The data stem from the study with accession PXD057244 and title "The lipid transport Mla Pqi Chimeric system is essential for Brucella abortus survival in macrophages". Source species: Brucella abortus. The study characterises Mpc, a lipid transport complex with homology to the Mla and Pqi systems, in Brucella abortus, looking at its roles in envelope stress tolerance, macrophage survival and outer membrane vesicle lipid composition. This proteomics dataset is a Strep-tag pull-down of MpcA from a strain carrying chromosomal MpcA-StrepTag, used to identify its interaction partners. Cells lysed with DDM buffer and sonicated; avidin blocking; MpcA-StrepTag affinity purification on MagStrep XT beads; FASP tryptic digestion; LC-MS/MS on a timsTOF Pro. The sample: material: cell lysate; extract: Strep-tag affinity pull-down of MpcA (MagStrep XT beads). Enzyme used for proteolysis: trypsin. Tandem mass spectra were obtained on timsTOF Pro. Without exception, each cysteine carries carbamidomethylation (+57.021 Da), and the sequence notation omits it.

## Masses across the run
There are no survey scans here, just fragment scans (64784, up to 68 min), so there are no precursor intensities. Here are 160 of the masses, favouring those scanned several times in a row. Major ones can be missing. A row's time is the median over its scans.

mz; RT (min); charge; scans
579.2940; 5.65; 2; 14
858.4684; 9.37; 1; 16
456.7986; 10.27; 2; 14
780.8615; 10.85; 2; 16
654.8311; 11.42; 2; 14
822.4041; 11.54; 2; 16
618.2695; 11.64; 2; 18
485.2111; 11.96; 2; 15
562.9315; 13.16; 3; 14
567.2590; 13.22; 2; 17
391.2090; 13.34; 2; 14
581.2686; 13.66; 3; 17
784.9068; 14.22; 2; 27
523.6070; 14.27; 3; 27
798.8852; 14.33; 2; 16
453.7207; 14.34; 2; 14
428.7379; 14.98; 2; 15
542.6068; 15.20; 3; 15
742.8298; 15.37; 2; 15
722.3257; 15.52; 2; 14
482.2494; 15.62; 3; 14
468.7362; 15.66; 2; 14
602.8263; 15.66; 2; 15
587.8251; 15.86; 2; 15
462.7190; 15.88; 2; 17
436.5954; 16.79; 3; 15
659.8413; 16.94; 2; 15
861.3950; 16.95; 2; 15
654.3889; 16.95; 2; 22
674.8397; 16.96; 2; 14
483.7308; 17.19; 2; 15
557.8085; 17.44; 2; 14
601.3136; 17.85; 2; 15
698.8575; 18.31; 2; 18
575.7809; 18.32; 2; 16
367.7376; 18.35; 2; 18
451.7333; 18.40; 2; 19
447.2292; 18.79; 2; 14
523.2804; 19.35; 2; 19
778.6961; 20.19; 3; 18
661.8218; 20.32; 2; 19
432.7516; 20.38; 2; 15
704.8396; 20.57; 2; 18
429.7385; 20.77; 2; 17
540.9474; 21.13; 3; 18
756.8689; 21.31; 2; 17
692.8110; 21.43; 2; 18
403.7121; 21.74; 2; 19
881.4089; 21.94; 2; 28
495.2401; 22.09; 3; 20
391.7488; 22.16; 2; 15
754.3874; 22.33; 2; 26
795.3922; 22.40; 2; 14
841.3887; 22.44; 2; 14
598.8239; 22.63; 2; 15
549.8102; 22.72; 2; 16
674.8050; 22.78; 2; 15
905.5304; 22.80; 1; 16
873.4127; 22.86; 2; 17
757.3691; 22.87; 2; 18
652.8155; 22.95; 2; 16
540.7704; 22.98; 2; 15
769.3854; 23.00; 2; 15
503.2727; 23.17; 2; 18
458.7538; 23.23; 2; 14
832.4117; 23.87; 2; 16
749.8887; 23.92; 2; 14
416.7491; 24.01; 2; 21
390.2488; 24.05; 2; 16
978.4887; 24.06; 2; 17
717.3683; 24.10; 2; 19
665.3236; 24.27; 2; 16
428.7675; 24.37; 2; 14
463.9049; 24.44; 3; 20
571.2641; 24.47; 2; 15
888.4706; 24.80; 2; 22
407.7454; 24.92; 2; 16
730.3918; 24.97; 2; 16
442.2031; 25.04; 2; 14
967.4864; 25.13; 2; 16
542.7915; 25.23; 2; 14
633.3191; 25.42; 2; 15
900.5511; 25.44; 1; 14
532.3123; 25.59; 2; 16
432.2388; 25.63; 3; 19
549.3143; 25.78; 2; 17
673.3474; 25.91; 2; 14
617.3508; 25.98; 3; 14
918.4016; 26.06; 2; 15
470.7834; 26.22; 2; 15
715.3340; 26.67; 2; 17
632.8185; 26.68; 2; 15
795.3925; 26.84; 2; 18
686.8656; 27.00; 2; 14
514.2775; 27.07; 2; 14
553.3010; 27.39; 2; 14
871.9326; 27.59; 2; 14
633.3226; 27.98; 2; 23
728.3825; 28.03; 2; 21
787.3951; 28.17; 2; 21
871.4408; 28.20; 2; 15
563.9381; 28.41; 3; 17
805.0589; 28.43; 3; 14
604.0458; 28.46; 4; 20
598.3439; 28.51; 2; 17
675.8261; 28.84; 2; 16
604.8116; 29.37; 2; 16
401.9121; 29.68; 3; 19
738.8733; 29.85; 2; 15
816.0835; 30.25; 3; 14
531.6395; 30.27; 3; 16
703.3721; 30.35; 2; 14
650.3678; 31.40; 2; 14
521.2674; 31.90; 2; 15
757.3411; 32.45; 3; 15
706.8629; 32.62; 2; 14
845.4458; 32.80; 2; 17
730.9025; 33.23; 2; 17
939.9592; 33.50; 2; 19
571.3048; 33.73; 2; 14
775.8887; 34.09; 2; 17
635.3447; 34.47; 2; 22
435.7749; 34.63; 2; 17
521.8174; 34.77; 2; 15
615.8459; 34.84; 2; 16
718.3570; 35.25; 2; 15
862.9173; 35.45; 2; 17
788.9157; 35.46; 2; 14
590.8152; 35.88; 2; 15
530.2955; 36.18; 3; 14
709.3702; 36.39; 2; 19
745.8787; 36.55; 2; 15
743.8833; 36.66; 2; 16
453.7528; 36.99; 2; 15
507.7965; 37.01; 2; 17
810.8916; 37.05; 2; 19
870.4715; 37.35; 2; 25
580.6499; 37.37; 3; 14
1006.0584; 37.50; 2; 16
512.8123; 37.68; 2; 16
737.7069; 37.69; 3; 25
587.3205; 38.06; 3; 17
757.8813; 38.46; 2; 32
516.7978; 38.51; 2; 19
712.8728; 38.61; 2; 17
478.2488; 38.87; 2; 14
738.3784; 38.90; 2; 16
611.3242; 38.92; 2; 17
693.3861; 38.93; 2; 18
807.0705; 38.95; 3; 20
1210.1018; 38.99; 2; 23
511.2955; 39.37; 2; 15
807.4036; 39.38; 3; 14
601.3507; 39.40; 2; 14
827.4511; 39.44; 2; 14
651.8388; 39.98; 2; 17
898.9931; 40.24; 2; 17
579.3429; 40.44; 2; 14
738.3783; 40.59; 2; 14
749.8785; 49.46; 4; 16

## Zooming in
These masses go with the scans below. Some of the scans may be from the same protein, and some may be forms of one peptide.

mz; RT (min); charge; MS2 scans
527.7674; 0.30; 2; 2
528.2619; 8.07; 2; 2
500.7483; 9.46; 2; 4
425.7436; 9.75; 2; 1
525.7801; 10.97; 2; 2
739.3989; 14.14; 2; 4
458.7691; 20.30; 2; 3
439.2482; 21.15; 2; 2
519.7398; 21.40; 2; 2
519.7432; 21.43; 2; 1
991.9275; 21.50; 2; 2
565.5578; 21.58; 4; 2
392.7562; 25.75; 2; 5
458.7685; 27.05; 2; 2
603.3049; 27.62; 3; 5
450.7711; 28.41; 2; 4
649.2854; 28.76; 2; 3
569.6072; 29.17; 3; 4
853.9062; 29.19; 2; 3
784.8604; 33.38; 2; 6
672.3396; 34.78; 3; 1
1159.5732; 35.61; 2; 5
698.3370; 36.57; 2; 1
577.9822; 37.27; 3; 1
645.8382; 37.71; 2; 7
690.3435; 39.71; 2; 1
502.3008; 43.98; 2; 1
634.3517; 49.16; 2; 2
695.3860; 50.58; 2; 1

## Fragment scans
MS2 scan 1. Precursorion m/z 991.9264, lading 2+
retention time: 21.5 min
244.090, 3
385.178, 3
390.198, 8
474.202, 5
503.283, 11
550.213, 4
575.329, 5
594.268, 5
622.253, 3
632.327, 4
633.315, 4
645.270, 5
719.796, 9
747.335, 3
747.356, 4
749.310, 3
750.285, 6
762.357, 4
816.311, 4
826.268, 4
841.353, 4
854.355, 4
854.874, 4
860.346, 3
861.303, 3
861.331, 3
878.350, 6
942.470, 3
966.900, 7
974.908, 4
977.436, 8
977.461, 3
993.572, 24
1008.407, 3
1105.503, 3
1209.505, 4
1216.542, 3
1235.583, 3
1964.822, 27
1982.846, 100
Possible peptides: no peptide assigned

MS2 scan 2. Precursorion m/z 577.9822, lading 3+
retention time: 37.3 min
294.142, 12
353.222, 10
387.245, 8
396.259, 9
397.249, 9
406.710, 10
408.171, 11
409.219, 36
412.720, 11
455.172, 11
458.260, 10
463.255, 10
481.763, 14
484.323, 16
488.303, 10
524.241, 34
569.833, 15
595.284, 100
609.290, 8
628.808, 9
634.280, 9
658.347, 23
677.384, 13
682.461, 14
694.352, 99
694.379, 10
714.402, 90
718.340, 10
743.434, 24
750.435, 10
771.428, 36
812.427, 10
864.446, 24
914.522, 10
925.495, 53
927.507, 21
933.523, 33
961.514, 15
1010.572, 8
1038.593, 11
Possible peptides:
* ALEKSELPGIVADYAR	99%
Peak assignments: 595.284 y5 | 694.352 y6 | 925.495 b9 | 409.219 y3 | 771.428 b7 | 524.241 y4 | 864.446 y8 | 743.434 a7 | 658.347 b6 | 961.514 y9 | 1038.593 b10 | 458.260 int. LEKS | 463.255 b9^2

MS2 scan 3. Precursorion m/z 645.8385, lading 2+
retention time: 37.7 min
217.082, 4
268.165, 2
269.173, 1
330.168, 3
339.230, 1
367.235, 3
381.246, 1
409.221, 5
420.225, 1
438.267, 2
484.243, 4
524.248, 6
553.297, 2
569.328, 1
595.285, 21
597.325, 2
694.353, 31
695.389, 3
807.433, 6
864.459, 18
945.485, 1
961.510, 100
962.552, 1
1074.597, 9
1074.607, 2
Compared with scan 2, this peptide measures about 441.26 Da lighter. The peaks in common include that scan's y3, y4, y5, y6, y8 and y9. Moved by the same mass: that scan's b6 to 217.082 (b2 here), b7 to 330.168 (b3 here), b9 to 484.243 (b5 here), b10 to 597.325 (b6 here).
Possible peptides:
* SELPGIVADYAR	99%
Peak assignments: 961.510 y9 | 694.353 y6 | 595.285 y5 | 864.459 y8 | 1074.597 y10 | 807.433 y7 | 524.248 y4 | 409.221 y3 | 484.243 b5 | 217.082 b2 | 330.168 b3 | 367.235 int. PGIV | 268.165 int. LPG | 553.297 int. PGIVAD | 597.325 b6 | 569.328 a6

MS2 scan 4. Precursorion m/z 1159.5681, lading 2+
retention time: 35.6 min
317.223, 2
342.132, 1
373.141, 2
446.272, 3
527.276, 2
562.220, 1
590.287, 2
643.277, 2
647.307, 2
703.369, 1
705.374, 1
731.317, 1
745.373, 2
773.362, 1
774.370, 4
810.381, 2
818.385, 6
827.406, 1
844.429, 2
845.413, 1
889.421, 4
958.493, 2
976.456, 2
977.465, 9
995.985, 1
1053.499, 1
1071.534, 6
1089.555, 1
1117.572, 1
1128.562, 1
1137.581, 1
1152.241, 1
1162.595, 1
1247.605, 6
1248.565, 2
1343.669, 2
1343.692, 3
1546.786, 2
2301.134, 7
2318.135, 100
Possible peptides: unidentified

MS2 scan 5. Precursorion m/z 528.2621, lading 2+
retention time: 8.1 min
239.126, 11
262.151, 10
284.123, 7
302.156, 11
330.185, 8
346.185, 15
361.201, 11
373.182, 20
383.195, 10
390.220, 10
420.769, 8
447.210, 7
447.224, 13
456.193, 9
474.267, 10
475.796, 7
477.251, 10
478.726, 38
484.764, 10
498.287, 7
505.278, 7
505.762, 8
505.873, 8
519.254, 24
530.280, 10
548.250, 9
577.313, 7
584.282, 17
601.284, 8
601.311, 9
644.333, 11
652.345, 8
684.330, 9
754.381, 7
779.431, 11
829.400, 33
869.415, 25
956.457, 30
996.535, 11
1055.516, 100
Possible peptides:
* VSDAVHN[+0.9840]AGGK	90%
Peak assignments: 1055.516 parent | 478.726 y10^2 | 956.457 y10 | 869.415 y9 | 519.254 parent-H2O^2 | 584.282 y6 | 447.224 y5 | 284.123 b3-H2O | 754.381 y8

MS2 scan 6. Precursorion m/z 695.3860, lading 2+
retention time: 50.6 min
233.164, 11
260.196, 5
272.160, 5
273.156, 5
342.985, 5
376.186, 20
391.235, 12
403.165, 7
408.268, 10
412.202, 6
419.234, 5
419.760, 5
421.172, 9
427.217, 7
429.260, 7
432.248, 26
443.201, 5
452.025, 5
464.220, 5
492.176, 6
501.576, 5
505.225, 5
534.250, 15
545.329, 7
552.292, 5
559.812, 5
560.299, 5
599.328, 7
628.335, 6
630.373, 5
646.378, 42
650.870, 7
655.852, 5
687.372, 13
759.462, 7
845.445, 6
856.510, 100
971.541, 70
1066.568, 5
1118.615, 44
Possible peptides:
* ASLFDPITIGDLK	99%
Peak assignments: 856.510 y8 | 971.541 y9 | 1118.615 y10 | 646.378 y6 | 432.248 y4 | 376.186 int. LFD | 534.250 b5 | 391.235 a4 | 545.329 y5 | 650.870 y12-H2O^2 | 427.217 int. DPIT | 759.462 y7 | 845.445 b8 | 419.234 b4 | 559.812 y10^2 | 272.160 b3 | 419.760 y8-H2O^2 | 260.196 y2

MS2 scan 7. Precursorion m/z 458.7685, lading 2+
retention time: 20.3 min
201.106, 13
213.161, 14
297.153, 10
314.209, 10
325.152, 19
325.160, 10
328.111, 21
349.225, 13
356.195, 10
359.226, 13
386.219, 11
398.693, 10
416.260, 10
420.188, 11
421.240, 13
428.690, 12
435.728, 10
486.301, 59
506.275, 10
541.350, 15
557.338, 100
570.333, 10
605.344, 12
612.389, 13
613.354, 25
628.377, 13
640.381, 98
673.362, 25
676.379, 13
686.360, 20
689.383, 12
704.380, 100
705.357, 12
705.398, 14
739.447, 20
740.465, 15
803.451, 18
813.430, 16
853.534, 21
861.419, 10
Possible peptides:
* IVM[+15.9949]APLTR	99%
Peak assignments: 704.380 y6 | 557.338 y5 | 640.381 y6-CH4SO | 486.301 y4 | 686.360 y6-H2O | 739.447 y7-CH4SO | 803.451 y7 | 213.161 b2

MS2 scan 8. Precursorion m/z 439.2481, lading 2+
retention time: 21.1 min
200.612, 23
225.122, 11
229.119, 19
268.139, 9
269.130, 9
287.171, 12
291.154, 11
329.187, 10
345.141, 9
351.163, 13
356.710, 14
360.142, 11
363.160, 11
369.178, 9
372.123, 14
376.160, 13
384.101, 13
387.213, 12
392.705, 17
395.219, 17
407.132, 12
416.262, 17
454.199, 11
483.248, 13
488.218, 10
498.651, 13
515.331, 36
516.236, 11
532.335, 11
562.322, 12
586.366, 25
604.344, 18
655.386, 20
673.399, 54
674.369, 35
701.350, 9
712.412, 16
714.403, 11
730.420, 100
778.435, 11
Possible peptides:
* FGSAVLQR	99%
Peak assignments: 730.420 y7 | 673.399 y6 | 515.331 y4 | 586.366 y5 | 655.386 y6-H2O | 416.262 y3 | 712.412 y7-H2O | 356.710 y7-H2O^2

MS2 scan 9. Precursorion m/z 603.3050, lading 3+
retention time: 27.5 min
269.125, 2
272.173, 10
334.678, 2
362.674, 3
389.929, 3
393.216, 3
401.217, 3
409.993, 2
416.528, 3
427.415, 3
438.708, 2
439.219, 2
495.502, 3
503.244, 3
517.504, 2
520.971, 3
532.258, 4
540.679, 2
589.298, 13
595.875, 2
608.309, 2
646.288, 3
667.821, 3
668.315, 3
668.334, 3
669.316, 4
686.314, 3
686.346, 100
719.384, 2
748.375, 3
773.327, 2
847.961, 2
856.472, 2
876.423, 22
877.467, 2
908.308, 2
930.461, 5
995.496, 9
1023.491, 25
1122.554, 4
Possible peptides:
* LVHPDGAGEFVPTSEPR	90%
Peak assignments: 686.346 y6 | 1023.491 b10 | 876.423 b9 | 589.298 y5 | 272.173 y2 | 995.496 a10 | 669.316 y6-NH3 | 1122.554 b11 | 503.244 b10-H2O^2 | 668.334 y6-H2O | 393.216 y7^2 | 401.217 y3 | 334.678 y6-H2O^2 | 438.708 b9^2

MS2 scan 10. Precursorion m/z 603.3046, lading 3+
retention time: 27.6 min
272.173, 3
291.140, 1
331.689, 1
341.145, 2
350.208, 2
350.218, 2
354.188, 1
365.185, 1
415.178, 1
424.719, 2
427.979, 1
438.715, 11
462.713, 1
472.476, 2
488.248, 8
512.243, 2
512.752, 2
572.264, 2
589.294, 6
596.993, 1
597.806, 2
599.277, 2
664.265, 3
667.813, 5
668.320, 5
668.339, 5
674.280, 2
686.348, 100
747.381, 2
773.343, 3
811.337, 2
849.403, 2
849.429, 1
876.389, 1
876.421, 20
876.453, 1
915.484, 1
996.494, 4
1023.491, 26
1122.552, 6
Same precursor as scan 9 and at about the same time. Recurring here: scan 9's b9, b9^2, b10, b11, y2, y5 and y6.
Possible peptides:
* LVHPDGAGEFVPTSEPR	99%
Peak assignments: 686.348 y6 | 1023.491 b10 | 876.421 b9 | 438.715 b9^2 | 488.248 y4 | 589.294 y5 | 1122.552 b11 | 668.339 y6-H2O | 272.173 y2 | 747.381 b8 | 341.145 int. PDGA | 572.264 y5-NH3 | 512.243 b10^2 | 350.218 b3 | 365.185 b8-H2O^2

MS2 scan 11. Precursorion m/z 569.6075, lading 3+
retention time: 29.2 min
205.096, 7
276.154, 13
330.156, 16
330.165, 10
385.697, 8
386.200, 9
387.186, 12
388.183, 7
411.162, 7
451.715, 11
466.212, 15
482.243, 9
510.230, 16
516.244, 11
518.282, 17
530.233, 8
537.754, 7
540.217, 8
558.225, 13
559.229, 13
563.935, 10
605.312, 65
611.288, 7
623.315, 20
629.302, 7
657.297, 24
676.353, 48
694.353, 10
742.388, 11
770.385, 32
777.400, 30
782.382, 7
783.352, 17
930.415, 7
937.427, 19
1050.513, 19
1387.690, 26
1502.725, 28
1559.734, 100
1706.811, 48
Possible peptides:
* FGDTHVLCTASLEEK	99%
Peak assignments: 1559.734 y14 | 605.312 y5 | 676.353 y6 | 1706.811 parent | 770.385 b7 | 777.400 y7 | 1502.725 y13 | 1387.690 y12 | 657.297 b6 | 937.427 y8 | 1050.513 y9 | 518.282 y4 | 276.154 y2 | 558.225 b5 | 387.186 y3-H2O | 516.244 b9^2 | 742.388 a7 | 330.165 y6-NH3^2 | 694.353 y12^2 | 563.935 parent-NH3^3 | 540.217 b5-H2O | 530.233 a5 | 385.697 b7^2 | 629.302 a6 | 411.162 int. GDTH | 930.415 b8 | 205.096 b2

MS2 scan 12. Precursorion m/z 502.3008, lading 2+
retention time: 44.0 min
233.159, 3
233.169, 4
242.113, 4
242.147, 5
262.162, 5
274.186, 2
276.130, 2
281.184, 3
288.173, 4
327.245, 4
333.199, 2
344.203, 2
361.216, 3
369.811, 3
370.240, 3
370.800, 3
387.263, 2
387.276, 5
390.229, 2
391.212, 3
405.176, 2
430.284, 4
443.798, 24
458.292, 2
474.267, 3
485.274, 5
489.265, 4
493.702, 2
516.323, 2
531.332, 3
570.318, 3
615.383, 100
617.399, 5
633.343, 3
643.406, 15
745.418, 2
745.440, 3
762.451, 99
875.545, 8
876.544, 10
Possible peptides:
* GALFLDLVR	99%
Peak assignments: 615.383 y5 | 762.451 y6 | 875.545 y7 | 242.147 b3 | 485.274 y4-NH3 | 387.276 y3 | 370.240 y3-NH3 | 745.418 y6-NH3 | 274.186 y2

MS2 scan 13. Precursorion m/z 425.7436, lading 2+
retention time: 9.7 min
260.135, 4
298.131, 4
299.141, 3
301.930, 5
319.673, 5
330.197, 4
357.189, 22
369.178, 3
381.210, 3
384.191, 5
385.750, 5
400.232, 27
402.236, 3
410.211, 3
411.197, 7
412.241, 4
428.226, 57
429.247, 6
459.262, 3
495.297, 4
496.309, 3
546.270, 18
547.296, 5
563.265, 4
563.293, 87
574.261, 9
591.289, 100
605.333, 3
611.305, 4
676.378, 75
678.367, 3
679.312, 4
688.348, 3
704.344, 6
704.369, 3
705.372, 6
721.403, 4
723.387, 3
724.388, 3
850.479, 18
Possible peptides: no reliable match

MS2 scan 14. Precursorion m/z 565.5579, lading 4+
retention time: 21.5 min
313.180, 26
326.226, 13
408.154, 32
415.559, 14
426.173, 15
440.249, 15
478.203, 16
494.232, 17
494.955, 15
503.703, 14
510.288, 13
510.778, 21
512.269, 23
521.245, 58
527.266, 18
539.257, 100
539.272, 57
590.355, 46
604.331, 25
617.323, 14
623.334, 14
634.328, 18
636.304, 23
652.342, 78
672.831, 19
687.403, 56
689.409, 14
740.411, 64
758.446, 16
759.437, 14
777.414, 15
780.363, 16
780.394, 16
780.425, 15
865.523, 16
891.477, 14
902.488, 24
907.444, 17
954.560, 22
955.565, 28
Possible peptides:
* ISHNSLQPNGEKPVAPSAITAK	90%
Peak assignments: 539.257 b5 | 652.342 b6 | 740.411 y15^2 | 521.245 b5-H2O | 687.403 y7 | 590.355 y6 | 954.560 y10 | 634.328 b6-H2O | 780.394 b7 | 758.446 y8 | 426.173 int. SHNS

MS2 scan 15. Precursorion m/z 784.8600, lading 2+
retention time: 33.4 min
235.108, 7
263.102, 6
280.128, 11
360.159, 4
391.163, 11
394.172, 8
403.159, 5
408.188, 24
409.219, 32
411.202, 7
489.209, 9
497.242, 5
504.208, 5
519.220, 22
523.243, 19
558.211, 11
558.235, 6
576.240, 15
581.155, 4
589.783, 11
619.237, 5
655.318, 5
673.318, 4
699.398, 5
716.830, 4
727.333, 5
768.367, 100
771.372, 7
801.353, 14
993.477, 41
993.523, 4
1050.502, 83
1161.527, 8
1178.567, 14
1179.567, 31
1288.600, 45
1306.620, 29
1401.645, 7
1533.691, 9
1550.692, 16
Possible peptides:
* DFQQGPQPFDYAR	99%
Peak assignments: 768.367 y6 | 1050.502 y9 | 1288.600 y11-H2O | 993.477 y8 | 409.219 y3 | 1306.620 y11 | 519.220 b4 | 576.240 b5 | 801.353 b7 | 1178.567 y10 | 391.163 b3 | 589.783 y10^2 | 1161.527 y10-NH3 | 235.108 a2 | 558.235 b5-H2O | 263.102 b2 | 497.242 y8^2

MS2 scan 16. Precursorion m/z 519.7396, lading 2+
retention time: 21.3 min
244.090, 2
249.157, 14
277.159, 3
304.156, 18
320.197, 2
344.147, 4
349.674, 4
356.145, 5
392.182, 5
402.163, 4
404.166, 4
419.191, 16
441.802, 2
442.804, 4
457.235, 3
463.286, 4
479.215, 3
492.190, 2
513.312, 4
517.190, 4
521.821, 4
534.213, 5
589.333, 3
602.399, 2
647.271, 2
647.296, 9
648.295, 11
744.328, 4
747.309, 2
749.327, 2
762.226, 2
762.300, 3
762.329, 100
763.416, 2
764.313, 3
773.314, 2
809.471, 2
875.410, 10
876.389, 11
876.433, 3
Possible peptides:
* YIDIDDER	99%
Peak assignments: 762.329 y6 | 304.156 y2 | 419.191 y3 | 249.157 a2 | 875.410 y7 | 647.296 y5 | 392.182 b3 | 534.213 y4 | 744.328 y6-H2O | 517.190 y4-NH3 | 344.147 int. DID | 402.163 y3-NH3 | 277.159 b2

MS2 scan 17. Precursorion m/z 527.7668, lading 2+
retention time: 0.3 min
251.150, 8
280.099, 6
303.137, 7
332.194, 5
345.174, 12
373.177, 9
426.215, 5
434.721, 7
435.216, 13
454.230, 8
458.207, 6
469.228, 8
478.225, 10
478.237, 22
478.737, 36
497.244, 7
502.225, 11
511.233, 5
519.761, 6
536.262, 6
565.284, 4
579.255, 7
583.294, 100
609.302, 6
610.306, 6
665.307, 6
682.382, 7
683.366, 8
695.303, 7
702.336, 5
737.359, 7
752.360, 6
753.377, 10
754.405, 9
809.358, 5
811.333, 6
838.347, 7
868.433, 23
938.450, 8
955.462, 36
Against scan 5, this peptide measures about 0.99 Da lighter. Shifted by that mass, divided by the ion's charge: scan 5's y6 to 583.294, y9 to 868.433, y10 to 955.462, y10^2 to 478.237.
Possible peptides:
* VSDAVHNAGGK	99%
Peak assignments: 583.294 y6 | 955.462 y10 | 868.433 y9 | 478.237 y10^2 | 373.177 b4 | 454.230 b5-H2O | 938.450 y10-NH3 | 469.228 y10-H2O^2 | 434.721 y9^2 | 609.302 b6 | 332.194 y4

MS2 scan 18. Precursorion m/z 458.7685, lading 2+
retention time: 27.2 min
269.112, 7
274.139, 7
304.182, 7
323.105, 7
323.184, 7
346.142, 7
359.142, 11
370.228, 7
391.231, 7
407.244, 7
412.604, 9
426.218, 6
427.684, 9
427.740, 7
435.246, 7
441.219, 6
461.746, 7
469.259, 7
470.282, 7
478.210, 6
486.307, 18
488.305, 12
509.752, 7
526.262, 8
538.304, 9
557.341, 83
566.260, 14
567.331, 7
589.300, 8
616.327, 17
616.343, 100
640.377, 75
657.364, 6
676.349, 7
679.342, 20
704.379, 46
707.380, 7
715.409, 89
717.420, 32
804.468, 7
Same precursor as scan 7, but 7 min later. The peaks in common include scan 7's y4, y5 and y6.
Possible peptides:
* IVM[+15.9949]APLTR	90%
Peak assignments: 557.341 y5 | 640.377 y6-CH4SO | 704.379 y6 | 486.307 y4

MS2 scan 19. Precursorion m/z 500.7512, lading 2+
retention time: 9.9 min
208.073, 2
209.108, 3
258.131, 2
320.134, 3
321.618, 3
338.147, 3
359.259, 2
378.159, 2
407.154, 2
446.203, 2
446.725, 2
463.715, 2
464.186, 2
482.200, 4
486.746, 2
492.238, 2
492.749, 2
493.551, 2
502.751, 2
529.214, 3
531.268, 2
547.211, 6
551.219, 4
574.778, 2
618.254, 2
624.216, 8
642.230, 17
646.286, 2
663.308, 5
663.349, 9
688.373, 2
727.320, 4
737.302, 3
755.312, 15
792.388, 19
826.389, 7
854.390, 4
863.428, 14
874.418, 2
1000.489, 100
Possible peptides:
* HAEGSCLVK	99%
Peak assignments: 1000.489 parent | 792.388 y7 | 642.230 b6 | 755.312 b7 | 863.428 y8 | 663.349 y6 | 624.216 b6-H2O | 826.389 a8 | 727.320 a7 | 854.390 b8 | 482.200 b5 | 321.618 b6^2 | 320.134 b3-H2O | 737.302 b7-H2O | 338.147 b3 | 359.259 y3 | 492.238 parent-NH3^2 | 378.159 b7^2 | 464.186 b5-H2O

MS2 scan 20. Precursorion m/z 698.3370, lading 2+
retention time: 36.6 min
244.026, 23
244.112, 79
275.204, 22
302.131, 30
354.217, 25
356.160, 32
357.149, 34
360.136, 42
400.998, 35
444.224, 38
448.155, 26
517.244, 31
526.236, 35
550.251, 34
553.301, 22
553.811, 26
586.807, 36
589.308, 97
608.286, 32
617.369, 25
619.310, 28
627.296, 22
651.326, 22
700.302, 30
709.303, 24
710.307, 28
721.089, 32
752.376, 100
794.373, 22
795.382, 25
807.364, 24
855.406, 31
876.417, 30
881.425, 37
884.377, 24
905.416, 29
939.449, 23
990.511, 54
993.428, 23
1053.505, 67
Possible peptides:
* GWVTAEYGM[+15.9949]LPR	99%
Peak assignments: 752.376 y6 | 589.308 y5 | 244.112 b2 | 1053.505 y9 | 444.224 b4 | 881.425 y7 | 807.364 b7 | 993.428 b9-H2O

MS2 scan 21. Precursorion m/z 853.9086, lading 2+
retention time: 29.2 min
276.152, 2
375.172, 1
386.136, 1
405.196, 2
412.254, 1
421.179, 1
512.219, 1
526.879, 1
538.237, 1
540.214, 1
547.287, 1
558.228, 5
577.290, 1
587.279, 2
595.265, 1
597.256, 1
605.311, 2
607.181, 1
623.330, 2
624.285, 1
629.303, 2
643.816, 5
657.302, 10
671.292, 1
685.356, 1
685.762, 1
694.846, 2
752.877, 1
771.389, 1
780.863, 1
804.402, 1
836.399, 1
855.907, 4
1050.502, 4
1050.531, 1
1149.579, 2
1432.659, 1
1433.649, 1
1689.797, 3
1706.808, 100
The same neutral mass as scan 11, in a different charge state and at about the same time. The peaks in common include that scan's b5, b6, y2, y5 and y9.
Possible peptides:
* FGDTHVLCTASLEEK	99%
Peak assignments: 1706.808 parent | 657.302 b6 | 558.228 b5 | 643.816 y11^2 | 1050.502 y9 | 1149.579 y10 | 276.152 y2 | 405.196 y3 | 605.311 y5 | 629.303 a6 | 421.179 b4 | 540.214 b5-H2O | 595.265 b11^2 | 685.356 y12-H2O^2 | 780.863 b14^2

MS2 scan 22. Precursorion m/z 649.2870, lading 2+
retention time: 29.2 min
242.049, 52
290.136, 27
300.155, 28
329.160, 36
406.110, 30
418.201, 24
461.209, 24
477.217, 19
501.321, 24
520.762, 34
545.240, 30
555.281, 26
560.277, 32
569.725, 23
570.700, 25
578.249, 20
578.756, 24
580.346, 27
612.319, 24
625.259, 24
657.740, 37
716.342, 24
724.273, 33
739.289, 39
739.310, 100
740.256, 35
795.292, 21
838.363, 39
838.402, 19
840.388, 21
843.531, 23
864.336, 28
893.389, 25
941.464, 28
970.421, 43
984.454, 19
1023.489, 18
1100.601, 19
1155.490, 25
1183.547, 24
Possible peptides:
* AAWMVNN[+0.9840]GYDR	90%
Peak assignments: 739.310 y6 | 838.363 y7 | 329.160 b3 | 1155.490 y9 | 578.756 y9^2+i | 625.259 y5 | 578.249 y9^2

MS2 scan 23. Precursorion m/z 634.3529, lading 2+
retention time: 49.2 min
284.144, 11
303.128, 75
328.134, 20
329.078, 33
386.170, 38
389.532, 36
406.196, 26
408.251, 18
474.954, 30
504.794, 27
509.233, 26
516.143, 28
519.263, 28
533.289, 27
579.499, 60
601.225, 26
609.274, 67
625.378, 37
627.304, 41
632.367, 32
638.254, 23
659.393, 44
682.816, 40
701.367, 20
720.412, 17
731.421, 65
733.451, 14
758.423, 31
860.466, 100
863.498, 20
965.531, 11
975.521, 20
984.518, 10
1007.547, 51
Possible peptides:
* FLFEVVDAVTK	99%
Peak assignments: 860.466 y8 | 731.421 y7 | 1007.547 y9 | 632.367 y6 | 519.263 b4-H2O | 533.289 y5

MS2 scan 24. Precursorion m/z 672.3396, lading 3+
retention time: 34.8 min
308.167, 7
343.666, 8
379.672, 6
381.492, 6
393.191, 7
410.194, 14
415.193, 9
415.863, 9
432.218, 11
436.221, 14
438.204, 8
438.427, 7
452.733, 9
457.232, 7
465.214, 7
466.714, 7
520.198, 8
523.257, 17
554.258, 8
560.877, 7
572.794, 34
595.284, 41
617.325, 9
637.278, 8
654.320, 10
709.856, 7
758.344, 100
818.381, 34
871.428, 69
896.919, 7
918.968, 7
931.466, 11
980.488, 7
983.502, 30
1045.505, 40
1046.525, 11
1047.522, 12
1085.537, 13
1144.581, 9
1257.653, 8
Possible peptides:
* SPHAVPNDLNVIYYEQR	99%
Peak assignments: 758.344 y5 | 871.428 y6 | 595.284 y4 | 1045.505 b10 | 818.381 b8 | 572.794 b11^2 | 523.257 b10^2 | 436.221 y6^2 | 432.218 y3 | 931.466 b9 | 1144.581 b11 | 415.193 y3-NH3 | 343.666 b7-NH3^2 | 554.258 int. PNDLN | 1257.653 b12 | 457.232 b9-H2O^2 | 393.191 b4 | 379.672 y5^2

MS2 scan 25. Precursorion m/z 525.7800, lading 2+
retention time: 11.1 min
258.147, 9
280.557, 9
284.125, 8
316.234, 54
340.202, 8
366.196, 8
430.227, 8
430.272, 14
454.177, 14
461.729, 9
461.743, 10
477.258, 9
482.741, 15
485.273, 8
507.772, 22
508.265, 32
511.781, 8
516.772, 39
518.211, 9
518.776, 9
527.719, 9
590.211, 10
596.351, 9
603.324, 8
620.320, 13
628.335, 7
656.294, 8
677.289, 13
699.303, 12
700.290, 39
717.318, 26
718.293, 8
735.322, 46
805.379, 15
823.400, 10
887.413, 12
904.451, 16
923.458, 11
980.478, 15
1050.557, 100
Possible peptides: no peptide assigned

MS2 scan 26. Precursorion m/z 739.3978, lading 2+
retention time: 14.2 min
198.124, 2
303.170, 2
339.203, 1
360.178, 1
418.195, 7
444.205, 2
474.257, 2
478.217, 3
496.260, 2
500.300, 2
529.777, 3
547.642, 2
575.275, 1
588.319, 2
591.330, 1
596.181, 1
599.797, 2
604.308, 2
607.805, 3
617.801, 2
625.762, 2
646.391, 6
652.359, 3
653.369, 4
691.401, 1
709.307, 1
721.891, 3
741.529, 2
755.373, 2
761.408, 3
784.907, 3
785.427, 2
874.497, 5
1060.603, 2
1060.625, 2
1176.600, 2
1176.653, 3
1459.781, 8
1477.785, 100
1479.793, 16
Possible peptides: no peptide assigned

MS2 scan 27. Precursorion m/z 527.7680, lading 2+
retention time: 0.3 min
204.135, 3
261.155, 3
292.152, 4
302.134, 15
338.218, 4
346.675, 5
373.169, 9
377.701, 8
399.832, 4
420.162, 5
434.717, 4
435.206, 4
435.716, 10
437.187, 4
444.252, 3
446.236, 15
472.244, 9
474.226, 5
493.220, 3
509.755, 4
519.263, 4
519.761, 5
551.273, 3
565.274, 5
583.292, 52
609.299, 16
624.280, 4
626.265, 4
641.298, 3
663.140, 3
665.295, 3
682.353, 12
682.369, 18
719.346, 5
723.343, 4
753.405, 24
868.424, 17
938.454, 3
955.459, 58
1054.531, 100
Same precursor as scan 17 and at about the same time. Recurring here: that scan's b4, b6, y6, y9, y9^2 and y10.
Possible peptides:
* VSDAVHNAGGK	99%
Peak assignments: 1054.531 parent | 955.459 y10 | 583.292 y6 | 753.405 y8 | 682.369 y7 | 868.424 y9 | 609.299 b6 | 302.134 b3 | 446.236 y5 | 373.169 b4 | 472.244 b5 | 519.761 parent-NH3^2+i | 519.263 parent-NH3^2 | 723.343 b7 | 434.717 y9^2 | 292.152 y6^2 | 204.135 y2 | 261.155 y3

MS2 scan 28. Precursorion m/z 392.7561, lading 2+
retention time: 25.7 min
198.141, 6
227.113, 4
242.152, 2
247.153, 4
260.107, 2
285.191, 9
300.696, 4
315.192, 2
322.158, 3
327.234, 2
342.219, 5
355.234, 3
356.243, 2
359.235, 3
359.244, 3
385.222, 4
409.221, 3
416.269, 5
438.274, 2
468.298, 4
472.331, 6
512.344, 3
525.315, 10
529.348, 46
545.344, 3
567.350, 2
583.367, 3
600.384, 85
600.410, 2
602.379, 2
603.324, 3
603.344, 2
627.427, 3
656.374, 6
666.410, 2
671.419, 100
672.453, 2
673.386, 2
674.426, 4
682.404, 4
Possible peptides: no reliable match

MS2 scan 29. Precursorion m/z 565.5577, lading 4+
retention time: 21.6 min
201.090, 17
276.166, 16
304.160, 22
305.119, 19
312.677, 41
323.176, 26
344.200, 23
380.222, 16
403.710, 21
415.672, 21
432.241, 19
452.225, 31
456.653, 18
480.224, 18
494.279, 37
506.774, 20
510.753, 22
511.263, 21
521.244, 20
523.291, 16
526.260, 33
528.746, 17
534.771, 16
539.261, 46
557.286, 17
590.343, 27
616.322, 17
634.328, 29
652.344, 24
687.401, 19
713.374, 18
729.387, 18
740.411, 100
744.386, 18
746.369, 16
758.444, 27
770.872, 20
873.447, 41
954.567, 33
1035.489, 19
The same precursor as scan 14 and at about the same time. Shared peaks include scan 14's b5, b6, y6, y7, y8, y10 and y15^2.
Possible peptides:
* ISHNSLQPNGEKPVAPSAITAK	90%
Peak assignments: 740.411 y15^2 | 539.261 b5 | 526.260 int. PNGEK | 954.567 y10 | 452.225 b4 | 634.328 b6-H2O | 590.343 y6 | 758.444 y8 | 652.344 b6 | 344.200 y7^2 | 511.263 a5 | 521.244 b5-H2O | 687.401 y7 | 557.286 b16^3 | 523.291 int. PVAPSA

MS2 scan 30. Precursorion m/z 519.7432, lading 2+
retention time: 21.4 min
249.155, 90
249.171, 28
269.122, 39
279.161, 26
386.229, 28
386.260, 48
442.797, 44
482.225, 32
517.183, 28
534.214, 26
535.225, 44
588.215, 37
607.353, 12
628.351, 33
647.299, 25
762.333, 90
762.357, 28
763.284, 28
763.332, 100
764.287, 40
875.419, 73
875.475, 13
Same precursor as scan 16 and at about the same time. The peaks in common include that scan's y4, y5, y6 and y7.
Possible peptides:
* YIDIDDER	99%
Peak assignments: 762.333 y6 | 875.419 y7 | 517.183 y4-NH3 | 534.214 y4 | 647.299 y5

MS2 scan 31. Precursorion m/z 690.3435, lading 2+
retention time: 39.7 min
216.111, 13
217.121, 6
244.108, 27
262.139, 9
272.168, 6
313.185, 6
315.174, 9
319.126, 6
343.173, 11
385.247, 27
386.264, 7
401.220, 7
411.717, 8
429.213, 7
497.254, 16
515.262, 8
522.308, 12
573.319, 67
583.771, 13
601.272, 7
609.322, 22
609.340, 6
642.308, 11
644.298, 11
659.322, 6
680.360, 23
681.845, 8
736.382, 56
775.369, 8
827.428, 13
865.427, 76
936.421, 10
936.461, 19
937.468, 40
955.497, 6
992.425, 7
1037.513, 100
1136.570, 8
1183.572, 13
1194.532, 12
Relative to scan 20, the neutral mass is about 15.99 Da lighter. Shared peaks include scan 20's b2. Shifted by that mass: scan 20's y5 to 573.319, y6 to 736.382, y7 to 865.427, y9 to 1037.513.
Possible peptides:
* GWVTAEYGMLPR	99%
Peak assignments: 1037.513 y9 | 865.427 y7 | 573.319 y5 | 736.382 y6 | 244.108 b2 | 936.461 y8 | 497.254 b5-H2O | 216.111 a2 | 644.298 b6 | 343.173 b3 | 515.262 b5 | 1136.570 y10 | 272.168 y2

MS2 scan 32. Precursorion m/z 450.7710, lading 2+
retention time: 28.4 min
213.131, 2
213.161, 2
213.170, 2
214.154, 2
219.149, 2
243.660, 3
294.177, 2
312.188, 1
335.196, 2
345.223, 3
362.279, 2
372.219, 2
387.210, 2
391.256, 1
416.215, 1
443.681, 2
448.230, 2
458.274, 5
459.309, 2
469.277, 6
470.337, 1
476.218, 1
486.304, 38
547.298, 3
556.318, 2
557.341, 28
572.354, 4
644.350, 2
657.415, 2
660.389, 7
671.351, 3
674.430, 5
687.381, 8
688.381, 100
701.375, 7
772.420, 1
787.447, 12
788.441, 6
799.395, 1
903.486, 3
Compared with scan 7, the neutral mass is about 16.00 Da lighter. The peaks in common include that scan's b2, y4 and y5. Shifted by that mass: scan 7's y6 to 688.381, y7 to 787.447.
Possible peptides:
* IVMAPLTR	99%
Peak assignments: 688.381 y6 | 486.304 y4 | 557.341 y5 | 787.447 y7 | 469.277 y4-NH3 | 671.351 y6-NH3 | 243.660 y4^2 | 372.219 y3-NH3 | 213.161 b2

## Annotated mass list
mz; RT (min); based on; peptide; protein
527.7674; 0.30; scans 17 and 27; VSDAVHNAGGK; Oxidoreductase, FMN-binding (Q579C2)
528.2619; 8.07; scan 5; VSDAVHN[+0.9840]AGGK; Oxidoreductase, FMN-binding (Q579C2)
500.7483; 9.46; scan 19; HAEGSCLVK; rph
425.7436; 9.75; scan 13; not assigned; -
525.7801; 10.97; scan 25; not assigned; -
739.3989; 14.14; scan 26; not assigned; -
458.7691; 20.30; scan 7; IVM[+15.9949]APLTR; Oxidoreductase, FMN-binding (Q579C2)
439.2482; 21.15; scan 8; FGSAVLQR; histidine kinase (Q57BM2)
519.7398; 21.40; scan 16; YIDIDDER; histidine kinase (Q57BM2)
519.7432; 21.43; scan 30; YIDIDDER; histidine kinase (Q57BM2)
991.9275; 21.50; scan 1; not assigned; -
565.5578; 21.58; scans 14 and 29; ISHNSLQPNGEKPVAPSAITAK; Oxidoreductase, FMN-binding (Q579C2)
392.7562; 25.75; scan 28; not assigned; -
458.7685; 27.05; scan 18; IVM[+15.9949]APLTR; Oxidoreductase, FMN-binding (Q579C2)
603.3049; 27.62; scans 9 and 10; LVHPDGAGEFVPTSEPR; Oxidoreductase, FMN-binding (Q579C2)
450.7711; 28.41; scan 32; IVMAPLTR; Oxidoreductase, FMN-binding (Q579C2)
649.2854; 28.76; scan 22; AAWMVNN[+0.9840]GYDR; Oxidoreductase, FMN-binding (Q579C2)
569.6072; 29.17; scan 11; FGDTHVLCTASLEEK; rph
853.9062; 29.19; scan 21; FGDTHVLCTASLEEK; rph
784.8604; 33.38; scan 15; DFQQGPQPFDYAR; Oxidoreductase, FMN-binding (Q579C2)
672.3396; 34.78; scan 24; SPHAVPNDLNVIYYEQR; Oxidoreductase, FMN-binding (Q579C2)
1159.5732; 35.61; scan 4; not assigned; -
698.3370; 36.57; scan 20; GWVTAEYGM[+15.9949]LPR; rph
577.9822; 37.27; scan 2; ALEKSELPGIVADYAR; Oxidoreductase, FMN-binding (Q579C2)
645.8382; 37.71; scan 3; SELPGIVADYAR; Oxidoreductase, FMN-binding (Q579C2)
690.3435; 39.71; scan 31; GWVTAEYGMLPR; rph
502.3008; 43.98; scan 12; GALFLDLVR; histidine kinase (Q57BM2)
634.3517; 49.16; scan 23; FLFEVVDAVTK; Oxidoreductase, FMN-binding (Q579C2)
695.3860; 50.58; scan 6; ASLFDPITIGDLK; Oxidoreductase, FMN-binding (Q579C2)

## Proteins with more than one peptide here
- Scans 2, 3, 5, 6, 7, 9, 10, 14, 15, 17, 18, 22, 23, 24, 27, 29 and 32: 11 peptides of Oxidoreductase, FMN-binding (BruAb2_0331, Q579C2). These scans cover residues 2-14, 19-26, 29-45, 83-93, 104-125, 130-162, 211-221, 277-289 and 301-311 of its 371 residues.
- Scans 8, 12, 16 and 30: 3 peptides of histidine kinase (BruAb1_1642, Q57BM2). These scans cover residues 196-204, 210-217 and 296-303 of its 335 residues.
- Scans 11, 19, 20, 21 and 31: 3 peptides of Ribonuclease PH (rph, Q57FK3). These scans cover residues 23-46 and 57-68 of its 238 residues.